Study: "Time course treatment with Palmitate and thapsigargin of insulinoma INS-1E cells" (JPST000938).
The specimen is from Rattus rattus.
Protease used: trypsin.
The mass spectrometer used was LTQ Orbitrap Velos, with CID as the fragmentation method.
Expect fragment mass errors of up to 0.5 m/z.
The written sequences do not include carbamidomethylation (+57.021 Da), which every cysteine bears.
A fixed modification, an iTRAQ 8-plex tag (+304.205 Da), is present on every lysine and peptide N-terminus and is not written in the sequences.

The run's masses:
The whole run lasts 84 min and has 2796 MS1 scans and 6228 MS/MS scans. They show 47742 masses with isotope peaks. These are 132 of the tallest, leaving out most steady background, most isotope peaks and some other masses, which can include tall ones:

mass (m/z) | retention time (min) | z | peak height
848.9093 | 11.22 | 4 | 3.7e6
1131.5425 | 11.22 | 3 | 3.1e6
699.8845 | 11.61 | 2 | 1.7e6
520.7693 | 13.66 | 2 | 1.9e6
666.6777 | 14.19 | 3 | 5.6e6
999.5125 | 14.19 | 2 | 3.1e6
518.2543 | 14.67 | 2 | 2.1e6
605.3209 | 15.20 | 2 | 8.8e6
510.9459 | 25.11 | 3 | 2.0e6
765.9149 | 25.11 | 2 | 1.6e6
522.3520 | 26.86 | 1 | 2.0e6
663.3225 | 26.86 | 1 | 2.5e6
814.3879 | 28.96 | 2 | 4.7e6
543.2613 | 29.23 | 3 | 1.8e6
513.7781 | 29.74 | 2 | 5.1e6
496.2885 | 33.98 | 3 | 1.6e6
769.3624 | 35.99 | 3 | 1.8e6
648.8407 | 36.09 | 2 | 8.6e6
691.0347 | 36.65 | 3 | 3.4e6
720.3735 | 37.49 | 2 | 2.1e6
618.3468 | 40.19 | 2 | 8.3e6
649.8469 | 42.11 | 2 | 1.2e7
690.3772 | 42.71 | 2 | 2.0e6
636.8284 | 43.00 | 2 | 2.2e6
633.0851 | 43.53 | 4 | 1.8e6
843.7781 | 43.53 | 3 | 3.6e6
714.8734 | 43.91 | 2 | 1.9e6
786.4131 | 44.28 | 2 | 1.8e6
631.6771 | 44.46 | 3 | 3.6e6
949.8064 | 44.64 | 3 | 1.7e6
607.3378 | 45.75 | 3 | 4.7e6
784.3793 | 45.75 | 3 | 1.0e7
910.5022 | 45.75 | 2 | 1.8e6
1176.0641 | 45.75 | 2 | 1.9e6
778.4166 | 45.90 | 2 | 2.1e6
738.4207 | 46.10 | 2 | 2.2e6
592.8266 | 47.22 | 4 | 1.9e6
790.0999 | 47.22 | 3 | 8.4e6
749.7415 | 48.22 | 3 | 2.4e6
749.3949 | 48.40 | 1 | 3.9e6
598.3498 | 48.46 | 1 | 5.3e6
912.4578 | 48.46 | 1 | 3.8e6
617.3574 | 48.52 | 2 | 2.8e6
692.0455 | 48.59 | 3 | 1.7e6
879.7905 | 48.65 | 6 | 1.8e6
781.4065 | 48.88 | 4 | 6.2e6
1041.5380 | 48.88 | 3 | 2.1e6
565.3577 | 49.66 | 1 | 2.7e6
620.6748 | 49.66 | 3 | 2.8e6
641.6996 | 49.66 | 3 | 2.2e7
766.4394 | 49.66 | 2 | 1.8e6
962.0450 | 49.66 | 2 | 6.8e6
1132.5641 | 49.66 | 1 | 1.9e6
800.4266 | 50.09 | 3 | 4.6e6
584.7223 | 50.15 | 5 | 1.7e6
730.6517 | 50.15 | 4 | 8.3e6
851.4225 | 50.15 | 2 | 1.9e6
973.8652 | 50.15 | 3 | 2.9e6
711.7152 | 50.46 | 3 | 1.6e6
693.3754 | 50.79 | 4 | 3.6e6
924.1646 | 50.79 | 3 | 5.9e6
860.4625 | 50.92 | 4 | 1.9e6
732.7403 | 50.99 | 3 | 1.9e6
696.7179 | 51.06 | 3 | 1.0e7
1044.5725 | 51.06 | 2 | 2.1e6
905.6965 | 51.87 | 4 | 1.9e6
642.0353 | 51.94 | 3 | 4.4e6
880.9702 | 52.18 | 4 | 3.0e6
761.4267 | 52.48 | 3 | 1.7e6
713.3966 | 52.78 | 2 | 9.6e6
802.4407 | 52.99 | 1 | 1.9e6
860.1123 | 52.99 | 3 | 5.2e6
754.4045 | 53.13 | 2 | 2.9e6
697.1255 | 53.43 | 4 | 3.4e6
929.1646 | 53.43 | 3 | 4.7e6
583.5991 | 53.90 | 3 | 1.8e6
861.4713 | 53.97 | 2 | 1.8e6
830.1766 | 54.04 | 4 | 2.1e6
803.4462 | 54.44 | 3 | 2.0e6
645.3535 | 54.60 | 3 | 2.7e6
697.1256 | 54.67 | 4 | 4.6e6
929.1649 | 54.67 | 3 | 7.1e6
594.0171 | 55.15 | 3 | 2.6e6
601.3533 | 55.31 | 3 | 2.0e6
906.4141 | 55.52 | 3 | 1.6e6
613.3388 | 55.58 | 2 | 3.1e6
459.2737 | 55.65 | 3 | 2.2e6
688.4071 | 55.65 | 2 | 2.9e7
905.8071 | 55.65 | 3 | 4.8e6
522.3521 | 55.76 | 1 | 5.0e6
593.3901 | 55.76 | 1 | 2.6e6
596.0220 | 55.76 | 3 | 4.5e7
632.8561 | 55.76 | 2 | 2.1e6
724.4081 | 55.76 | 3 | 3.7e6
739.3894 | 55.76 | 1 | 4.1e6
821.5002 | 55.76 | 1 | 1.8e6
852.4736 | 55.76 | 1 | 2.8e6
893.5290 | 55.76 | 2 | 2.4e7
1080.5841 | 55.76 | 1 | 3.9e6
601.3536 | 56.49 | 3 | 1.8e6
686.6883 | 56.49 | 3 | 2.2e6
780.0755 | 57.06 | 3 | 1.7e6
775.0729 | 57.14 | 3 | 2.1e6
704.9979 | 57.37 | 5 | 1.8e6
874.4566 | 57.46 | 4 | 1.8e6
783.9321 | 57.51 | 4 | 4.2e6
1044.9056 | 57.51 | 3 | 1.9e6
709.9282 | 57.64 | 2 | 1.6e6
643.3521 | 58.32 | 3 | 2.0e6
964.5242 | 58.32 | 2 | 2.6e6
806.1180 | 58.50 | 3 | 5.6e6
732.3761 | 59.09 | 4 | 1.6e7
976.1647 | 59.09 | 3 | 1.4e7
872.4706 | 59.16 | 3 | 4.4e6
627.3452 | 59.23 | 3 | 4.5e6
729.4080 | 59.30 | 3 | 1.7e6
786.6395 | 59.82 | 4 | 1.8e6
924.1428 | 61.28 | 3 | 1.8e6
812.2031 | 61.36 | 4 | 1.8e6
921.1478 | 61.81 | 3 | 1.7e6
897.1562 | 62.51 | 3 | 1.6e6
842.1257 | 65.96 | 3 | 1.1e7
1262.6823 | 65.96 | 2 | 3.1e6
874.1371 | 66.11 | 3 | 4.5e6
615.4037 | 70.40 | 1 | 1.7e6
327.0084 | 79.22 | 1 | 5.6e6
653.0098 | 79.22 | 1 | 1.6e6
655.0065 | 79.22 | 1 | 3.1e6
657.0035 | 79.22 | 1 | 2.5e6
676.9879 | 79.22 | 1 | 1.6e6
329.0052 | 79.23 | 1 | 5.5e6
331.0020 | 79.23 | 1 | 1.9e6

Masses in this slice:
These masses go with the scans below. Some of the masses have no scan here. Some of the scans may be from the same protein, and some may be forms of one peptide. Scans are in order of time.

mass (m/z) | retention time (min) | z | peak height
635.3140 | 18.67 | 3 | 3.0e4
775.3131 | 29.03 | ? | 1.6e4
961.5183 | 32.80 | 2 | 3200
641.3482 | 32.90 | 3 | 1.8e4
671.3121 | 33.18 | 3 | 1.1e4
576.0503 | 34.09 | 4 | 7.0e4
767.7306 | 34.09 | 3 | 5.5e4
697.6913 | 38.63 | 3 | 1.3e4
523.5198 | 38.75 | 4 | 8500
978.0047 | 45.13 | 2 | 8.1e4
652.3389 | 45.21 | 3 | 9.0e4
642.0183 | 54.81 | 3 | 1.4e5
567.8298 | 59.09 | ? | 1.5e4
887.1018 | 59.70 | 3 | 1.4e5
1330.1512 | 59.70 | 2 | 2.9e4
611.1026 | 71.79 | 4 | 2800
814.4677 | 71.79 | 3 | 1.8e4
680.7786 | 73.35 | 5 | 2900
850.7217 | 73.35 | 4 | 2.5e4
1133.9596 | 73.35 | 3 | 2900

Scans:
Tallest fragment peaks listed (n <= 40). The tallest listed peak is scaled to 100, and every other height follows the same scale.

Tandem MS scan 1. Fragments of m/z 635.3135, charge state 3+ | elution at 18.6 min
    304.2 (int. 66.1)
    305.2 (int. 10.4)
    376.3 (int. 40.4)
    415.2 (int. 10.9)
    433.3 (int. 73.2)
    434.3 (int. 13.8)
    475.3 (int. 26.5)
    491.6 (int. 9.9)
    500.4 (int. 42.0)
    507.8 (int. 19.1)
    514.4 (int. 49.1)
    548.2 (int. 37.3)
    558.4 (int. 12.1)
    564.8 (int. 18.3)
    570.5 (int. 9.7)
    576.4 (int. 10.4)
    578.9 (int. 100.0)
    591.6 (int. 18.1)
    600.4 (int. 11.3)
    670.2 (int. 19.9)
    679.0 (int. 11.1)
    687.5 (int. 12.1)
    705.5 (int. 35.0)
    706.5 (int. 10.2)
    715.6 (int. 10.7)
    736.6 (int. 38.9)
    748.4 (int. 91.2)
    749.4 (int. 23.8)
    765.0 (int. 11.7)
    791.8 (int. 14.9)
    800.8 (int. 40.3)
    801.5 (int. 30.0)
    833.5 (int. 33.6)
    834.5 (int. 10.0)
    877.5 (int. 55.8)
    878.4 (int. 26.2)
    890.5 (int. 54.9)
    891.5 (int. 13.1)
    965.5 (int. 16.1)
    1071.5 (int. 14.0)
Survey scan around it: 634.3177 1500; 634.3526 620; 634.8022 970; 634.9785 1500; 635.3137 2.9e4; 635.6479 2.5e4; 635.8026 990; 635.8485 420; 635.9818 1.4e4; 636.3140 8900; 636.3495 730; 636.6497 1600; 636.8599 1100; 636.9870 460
Matched peaks: no assignments
Putative peptide: not identified

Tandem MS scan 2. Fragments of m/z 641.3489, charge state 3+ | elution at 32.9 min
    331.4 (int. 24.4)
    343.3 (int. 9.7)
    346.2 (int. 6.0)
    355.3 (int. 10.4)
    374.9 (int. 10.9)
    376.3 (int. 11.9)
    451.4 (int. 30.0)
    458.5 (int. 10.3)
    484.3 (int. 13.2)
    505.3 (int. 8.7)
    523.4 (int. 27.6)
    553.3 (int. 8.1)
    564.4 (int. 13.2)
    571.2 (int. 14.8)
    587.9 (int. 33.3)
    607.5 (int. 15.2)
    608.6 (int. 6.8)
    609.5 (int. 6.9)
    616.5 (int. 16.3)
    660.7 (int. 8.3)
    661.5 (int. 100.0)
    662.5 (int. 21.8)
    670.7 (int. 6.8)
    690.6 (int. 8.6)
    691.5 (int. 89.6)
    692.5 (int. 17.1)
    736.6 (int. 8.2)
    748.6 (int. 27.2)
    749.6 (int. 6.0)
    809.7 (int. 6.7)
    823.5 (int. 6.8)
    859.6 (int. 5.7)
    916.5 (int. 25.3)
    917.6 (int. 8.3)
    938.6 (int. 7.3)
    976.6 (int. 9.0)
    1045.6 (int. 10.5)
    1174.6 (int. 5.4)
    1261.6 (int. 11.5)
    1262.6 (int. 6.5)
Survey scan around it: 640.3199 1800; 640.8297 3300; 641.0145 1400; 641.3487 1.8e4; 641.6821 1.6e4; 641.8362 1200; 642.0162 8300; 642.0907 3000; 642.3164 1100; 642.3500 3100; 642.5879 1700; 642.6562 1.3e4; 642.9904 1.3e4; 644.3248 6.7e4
Matched peaks:
331.4  y3(2+)
346.2  b4(2+)
374.9  y4(2+)
376.3  b1
451.4  y1
505.3  b2
523.4  b7(2+)
564.4  y2
587.9  b8(2+)
607.5  y8-18(2+)
616.5  y8(2+)
661.5  y3
662.5  y3+i
691.5  b4
692.5  b4+i
736.6  b11(2+)
748.6  y4
749.6  y4+i
859.6  y5-18
916.5  b6
917.6  b6+i
1045.6  b7
1174.6  b8
1261.6  b9
1262.6  b9+i
Putative peptide: AEGEPQEESPLK [near certain]

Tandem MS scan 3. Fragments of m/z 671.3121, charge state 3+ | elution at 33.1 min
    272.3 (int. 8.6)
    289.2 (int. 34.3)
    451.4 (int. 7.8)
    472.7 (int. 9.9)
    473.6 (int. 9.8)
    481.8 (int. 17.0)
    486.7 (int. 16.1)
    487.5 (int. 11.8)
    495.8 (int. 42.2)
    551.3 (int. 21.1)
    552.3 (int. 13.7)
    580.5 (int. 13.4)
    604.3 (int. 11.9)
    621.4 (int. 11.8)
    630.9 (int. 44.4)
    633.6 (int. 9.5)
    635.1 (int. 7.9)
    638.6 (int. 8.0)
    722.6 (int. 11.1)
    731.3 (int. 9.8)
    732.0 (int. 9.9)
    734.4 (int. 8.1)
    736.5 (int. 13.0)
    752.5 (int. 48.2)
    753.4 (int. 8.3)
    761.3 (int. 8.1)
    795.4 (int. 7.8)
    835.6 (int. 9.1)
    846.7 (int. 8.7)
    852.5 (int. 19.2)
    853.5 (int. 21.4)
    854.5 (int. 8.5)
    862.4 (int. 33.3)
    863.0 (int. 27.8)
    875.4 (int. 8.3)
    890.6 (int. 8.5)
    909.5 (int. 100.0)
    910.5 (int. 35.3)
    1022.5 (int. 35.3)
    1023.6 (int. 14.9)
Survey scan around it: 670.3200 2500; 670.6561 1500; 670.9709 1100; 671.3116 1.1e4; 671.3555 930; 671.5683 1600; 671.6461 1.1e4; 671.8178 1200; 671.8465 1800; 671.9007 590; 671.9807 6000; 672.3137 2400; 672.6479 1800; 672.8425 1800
Matched peaks: no assignments
Putative peptide: none found

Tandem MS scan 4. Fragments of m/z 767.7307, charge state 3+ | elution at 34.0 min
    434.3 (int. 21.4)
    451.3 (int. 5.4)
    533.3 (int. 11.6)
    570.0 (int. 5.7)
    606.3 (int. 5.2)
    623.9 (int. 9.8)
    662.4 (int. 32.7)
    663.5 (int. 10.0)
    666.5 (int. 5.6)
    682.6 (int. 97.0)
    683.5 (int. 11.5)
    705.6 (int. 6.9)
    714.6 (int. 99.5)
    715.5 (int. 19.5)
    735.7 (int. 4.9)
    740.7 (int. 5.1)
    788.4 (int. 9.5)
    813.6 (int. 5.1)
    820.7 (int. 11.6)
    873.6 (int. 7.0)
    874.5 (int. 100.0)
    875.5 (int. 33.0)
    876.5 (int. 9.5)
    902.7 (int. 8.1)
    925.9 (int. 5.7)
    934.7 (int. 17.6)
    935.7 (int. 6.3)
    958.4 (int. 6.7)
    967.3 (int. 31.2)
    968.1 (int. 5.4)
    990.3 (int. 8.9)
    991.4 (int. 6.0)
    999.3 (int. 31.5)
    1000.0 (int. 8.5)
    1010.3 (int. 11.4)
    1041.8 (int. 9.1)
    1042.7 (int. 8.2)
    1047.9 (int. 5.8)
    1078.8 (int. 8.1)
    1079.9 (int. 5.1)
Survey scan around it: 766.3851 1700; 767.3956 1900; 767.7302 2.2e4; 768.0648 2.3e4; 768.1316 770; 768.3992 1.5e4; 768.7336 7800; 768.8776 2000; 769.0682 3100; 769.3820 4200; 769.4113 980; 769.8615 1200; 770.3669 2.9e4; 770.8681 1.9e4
Matched peaks:
434.3  b1
451.3  y1
533.3  b2
623.9  b8(2+)
662.4  b3
663.5  b3+i
666.5  y3
714.6  y9(2+)
813.6  y4
820.7  y11(2+)
874.5  b5
875.5  b5+i
934.7  y13(2+)
Putative peptide: EVEPDTRDLEM[Oxidation]SQK [near certain]

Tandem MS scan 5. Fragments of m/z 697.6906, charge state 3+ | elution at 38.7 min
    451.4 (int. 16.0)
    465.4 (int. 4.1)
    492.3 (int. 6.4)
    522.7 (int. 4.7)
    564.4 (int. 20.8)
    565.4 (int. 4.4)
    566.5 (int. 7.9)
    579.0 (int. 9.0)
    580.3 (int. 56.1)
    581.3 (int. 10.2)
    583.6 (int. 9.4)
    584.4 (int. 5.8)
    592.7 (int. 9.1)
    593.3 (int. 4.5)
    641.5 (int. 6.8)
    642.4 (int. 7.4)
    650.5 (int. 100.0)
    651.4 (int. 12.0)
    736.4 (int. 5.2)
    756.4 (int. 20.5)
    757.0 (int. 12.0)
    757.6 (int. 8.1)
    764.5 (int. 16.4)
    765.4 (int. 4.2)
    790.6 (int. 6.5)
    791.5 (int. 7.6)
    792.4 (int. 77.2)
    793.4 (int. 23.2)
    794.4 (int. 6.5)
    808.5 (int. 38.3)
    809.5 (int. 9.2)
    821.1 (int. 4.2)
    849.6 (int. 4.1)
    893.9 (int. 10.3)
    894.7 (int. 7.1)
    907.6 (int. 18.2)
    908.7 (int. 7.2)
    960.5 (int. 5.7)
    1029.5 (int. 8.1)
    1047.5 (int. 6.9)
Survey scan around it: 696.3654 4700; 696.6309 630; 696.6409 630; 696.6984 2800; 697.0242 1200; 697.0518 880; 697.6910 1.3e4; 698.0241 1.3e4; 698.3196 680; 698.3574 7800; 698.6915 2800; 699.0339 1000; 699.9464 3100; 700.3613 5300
Matched peaks:
451.4  y1
465.4  b1
564.4  y2
565.4  y2+i
566.5  y7(2+)
580.3  b2
581.3  b2+i
592.7  b8(2+)
641.5  y9-18(2+)
642.4  b9(2+)
650.5  y9(2+)
756.4  y11(2+)
764.5  b11(2+)
791.5  y4-17
792.4  b4
793.4  b4+i
808.5  y4
809.5  y4+i
821.1  b12(2+)
907.6  y5
908.7  y5+i
960.5  b6
1029.5  b7-18
1047.5  b7
Putative peptide: CDPDPASHVEDLK [near certain]

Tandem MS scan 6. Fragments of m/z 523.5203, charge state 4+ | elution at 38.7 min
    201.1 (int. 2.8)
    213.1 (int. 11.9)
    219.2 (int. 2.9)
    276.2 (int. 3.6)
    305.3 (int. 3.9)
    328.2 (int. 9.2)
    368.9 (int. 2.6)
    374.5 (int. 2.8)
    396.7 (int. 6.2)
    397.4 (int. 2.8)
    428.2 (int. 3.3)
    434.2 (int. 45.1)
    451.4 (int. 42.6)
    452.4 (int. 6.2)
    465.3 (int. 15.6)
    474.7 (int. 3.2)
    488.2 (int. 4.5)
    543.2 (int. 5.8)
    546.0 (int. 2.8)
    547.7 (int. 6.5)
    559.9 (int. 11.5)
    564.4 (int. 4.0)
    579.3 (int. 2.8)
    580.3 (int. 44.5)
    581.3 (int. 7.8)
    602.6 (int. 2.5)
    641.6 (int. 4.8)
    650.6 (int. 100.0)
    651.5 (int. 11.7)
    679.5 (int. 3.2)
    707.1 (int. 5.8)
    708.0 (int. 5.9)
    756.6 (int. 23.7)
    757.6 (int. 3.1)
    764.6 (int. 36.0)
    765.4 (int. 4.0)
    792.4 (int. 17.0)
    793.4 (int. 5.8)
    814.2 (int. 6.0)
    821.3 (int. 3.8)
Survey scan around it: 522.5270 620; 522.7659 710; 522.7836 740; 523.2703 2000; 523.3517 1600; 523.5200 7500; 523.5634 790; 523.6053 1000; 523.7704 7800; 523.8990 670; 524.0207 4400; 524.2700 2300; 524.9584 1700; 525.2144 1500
The same neutral mass as scan 5, in a different charge state and at about the same time. Recurring here: scan 5's b1, b2, b4, b11(2+), y1, y2, y9(2+) and y11(2+).
Matched peaks:
434.2  y9(3+)
451.4  y1
452.4  y1+i
465.3  b1
564.4  y2
580.3  b2
581.3  b2+i
650.6  y9(2+)
679.5  y3
707.1  b10(2+)
708.0  y10(2+)
756.6  y11(2+)
764.6  b11(2+)
792.4  b4
793.4  b4+i
814.2  y12(2+)
Putative peptide: CDPDPASHVEDLK [near certain]

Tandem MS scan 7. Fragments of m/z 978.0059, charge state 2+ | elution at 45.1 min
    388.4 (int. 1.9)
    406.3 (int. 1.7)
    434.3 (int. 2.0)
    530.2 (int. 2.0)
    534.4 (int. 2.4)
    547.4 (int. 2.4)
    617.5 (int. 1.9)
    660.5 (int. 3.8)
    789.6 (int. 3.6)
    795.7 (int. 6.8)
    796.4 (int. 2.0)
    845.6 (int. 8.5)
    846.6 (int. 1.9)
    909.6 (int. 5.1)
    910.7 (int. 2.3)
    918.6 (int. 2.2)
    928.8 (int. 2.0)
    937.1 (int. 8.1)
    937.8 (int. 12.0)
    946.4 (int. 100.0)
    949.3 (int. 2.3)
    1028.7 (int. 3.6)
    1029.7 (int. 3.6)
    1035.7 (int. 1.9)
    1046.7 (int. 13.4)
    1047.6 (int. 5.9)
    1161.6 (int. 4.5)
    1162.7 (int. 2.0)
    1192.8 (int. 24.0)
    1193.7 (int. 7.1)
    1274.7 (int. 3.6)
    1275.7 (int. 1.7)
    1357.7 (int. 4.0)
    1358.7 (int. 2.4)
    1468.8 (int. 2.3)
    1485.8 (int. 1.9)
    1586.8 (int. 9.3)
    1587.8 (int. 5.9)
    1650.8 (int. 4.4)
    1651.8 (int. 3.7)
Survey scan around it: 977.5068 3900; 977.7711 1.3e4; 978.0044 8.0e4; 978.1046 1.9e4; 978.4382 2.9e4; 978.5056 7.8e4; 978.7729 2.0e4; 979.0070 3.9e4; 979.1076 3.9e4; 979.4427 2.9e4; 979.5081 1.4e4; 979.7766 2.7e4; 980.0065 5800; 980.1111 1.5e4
Matched peaks:
406.3  b1
434.3  y4
534.4  b2
547.4  y5
660.5  y6
789.6  y7
909.6  b5
910.7  b5+i
918.6  y8
1028.7  y9-18
1046.7  y9
1047.6  y9+i
1161.6  y10
1162.7  y10+i
1274.7  y11
1275.7  y11+i
Putative peptide: TQM[Oxidation]LDQEELLASTR [very likely]

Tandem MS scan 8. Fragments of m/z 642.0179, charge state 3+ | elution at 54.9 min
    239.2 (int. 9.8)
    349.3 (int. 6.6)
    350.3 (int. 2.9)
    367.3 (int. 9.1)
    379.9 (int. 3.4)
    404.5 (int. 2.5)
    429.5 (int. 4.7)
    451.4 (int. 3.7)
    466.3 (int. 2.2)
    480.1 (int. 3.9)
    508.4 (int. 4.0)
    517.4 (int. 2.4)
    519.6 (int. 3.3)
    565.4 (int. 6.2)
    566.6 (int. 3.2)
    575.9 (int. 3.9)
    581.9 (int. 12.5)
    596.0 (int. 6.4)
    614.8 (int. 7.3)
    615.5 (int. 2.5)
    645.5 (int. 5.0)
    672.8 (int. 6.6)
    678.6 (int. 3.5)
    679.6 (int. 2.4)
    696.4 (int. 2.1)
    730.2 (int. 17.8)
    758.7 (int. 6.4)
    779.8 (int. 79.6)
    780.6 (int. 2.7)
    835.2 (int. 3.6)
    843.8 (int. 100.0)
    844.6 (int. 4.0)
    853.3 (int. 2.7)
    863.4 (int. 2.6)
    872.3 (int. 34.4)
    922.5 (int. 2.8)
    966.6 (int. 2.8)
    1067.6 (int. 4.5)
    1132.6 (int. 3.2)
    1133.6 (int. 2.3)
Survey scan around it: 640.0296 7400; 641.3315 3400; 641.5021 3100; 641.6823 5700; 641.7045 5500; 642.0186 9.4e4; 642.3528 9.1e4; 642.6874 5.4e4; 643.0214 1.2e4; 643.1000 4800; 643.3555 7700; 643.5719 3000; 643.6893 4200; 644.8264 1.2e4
Matched peaks:
480.1  b7(2+)
508.4  b8(2+)
645.5  b4
758.7  b5
966.6  y8
1067.6  y9
Putative peptide: GIAVIVTGQGEQYER [very likely]

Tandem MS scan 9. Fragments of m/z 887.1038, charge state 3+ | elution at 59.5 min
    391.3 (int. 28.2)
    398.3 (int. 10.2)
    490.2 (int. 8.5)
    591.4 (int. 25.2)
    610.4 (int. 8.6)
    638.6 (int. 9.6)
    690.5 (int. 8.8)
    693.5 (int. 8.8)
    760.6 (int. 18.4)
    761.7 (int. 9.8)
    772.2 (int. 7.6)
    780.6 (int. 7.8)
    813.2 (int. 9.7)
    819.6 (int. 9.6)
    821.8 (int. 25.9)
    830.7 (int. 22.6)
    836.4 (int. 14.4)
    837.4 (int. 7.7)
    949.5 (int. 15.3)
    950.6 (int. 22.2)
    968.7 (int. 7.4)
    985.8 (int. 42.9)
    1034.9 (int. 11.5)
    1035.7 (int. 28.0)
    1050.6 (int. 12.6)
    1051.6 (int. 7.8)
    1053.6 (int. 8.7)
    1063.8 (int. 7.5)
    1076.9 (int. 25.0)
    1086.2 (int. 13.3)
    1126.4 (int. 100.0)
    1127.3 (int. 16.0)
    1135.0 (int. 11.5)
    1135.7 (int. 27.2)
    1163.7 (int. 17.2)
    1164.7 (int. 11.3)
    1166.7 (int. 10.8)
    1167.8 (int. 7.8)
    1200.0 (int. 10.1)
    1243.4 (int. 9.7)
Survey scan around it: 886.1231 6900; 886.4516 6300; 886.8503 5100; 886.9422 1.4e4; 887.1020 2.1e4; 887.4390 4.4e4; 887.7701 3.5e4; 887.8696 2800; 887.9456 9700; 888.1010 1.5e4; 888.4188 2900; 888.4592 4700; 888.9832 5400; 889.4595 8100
Matched peaks:
391.3  y3
490.2  y4
591.4  y5
690.5  y6
780.6  b4
819.6  y7
985.8  b13(2+)
1034.9  b14(2+)
1053.6  b6
1126.4  b16-18(2+)
1135.0  b16(2+)
1166.7  b7
1167.8  b7+i
1200.0  b17(2+)
1243.4  b18(2+)
Putative peptide: QFVTCILCQEEQEVTVESR [near certain]

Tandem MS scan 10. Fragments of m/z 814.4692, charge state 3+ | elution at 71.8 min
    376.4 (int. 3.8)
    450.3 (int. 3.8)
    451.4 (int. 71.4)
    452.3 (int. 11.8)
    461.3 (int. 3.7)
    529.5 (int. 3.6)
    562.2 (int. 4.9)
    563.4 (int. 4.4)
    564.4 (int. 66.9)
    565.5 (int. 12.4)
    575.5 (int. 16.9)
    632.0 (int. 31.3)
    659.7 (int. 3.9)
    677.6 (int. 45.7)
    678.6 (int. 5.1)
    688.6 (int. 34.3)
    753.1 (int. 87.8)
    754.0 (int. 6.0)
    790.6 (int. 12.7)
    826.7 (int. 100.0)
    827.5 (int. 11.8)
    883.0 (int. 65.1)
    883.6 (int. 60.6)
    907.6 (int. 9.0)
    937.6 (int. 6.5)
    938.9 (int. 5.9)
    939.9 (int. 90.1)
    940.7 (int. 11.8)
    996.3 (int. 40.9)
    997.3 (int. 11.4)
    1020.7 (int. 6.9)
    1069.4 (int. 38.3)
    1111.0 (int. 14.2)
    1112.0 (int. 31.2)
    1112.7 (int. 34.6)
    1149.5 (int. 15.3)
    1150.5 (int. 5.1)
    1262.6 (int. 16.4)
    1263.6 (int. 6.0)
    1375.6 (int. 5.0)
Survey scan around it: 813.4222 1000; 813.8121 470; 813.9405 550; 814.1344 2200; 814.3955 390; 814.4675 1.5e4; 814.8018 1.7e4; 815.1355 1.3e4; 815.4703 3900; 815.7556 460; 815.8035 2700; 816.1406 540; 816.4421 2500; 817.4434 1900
Matched peaks:
376.4  b1
451.4  y1
452.3  y1+i
562.2  b3
564.4  y2
565.5  y2+i
575.5  b8(2+)
632.0  b9(2+)
659.7  y3-18
677.6  y3
678.6  y3+i
688.6  b10(2+)
753.1  b11(2+)
790.6  y4
826.7  b12(2+)
883.0  b13(2+)
907.6  b6
937.6  y5
939.9  b14(2+)
996.3  b15(2+)
1020.7  b7
1149.5  b8
1150.5  b8+i
1262.6  b9
1263.6  b9+i
1375.6  b10
Putative peptide: AADCGQLEILEFLLLK [near certain]

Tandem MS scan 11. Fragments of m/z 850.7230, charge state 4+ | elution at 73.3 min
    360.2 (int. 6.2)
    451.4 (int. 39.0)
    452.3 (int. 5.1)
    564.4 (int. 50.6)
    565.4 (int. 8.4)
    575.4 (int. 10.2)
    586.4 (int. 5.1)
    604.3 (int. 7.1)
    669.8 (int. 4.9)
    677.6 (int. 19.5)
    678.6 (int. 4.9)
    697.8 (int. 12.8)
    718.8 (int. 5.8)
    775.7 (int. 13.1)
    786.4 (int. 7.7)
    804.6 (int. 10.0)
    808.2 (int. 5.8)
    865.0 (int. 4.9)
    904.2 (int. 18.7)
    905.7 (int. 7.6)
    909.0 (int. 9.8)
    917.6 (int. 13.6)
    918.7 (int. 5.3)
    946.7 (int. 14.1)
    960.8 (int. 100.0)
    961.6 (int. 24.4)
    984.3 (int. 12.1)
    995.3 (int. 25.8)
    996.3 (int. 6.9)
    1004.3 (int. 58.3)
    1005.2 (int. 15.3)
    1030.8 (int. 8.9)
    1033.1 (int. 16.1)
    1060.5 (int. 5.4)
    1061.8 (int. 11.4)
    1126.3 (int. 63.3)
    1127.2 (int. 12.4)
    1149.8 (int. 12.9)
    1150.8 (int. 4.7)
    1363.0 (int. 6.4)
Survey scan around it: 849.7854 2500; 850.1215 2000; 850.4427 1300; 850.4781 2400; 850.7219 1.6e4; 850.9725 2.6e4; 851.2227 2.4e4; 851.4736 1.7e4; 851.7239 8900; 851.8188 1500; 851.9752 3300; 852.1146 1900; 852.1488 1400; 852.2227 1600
Matched peaks:
451.4  y1
452.3  y1+i
564.4  y2
565.4  y2+i
575.4  y7(2+)
677.6  y3
678.6  y3+i
718.8  b10(2+)
775.7  b11(2+)
904.2  b13(2+)
905.7  y5
960.8  b14(2+)
995.3  b15-18(2+)
1004.3  b15(2+)
1126.3  b17(2+)
1149.8  y7
1150.8  y7+i
Putative peptide: DM[Oxidation]AEEVAITRIEQLSPFPFDLLLK [near certain]

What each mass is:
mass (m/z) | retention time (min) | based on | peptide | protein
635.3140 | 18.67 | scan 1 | unknown | -
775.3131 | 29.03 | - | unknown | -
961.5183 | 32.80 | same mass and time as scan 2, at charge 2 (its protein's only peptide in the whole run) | AEGEPQEESPLK | Mitochondrial fission regulator (Q7TP73) (rests on one peptide)
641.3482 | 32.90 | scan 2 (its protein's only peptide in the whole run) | AEGEPQEESPLK | Mitochondrial fission regulator (Q7TP73) (rests on one peptide)
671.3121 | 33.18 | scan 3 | unknown | -
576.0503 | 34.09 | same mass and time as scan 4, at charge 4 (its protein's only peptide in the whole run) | EVEPDTRDLEM[Oxidation]SQK | Cdca5 (rests on one peptide)
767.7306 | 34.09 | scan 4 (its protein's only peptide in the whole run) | EVEPDTRDLEM[Oxidation]SQK | Cdca5 (rests on one peptide)
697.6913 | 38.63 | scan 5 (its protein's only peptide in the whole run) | CDPDPASHVEDLK | Nsl1 (rests on one peptide)
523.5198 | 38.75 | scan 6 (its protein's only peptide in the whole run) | CDPDPASHVEDLK | Nsl1 (rests on one peptide)
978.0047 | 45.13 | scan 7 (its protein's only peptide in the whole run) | TQM[Oxidation]LDQEELLASTR | Kif5b (rests on one peptide)
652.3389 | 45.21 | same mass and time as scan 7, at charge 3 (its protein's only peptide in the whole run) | TQM[Oxidation]LDQEELLASTR | Kif5b (rests on one peptide)
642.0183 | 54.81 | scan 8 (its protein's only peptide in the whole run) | GIAVIVTGQGEQYER | Spast (rests on one peptide)
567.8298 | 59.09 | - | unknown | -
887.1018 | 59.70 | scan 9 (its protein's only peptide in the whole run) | QFVTCILCQEEQEVTVESR | Ubr2 (rests on one peptide)
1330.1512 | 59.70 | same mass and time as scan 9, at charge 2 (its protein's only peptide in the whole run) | QFVTCILCQEEQEVTVESR | Ubr2 (rests on one peptide)
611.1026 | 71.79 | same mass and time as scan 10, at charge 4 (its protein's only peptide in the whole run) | AADCGQLEILEFLLLK | Mtpn (rests on one peptide)
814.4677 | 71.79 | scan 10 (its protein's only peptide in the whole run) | AADCGQLEILEFLLLK | Mtpn (rests on one peptide)
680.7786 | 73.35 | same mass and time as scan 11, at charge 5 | DM[Oxidation]AEEVAITRIEQLSPFPFDLLLK | Ogdh
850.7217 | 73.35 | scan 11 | DM[Oxidation]AEEVAITRIEQLSPFPFDLLLK | Ogdh
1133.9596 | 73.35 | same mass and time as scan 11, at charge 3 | DM[Oxidation]AEEVAITRIEQLSPFPFDLLLK | Ogdh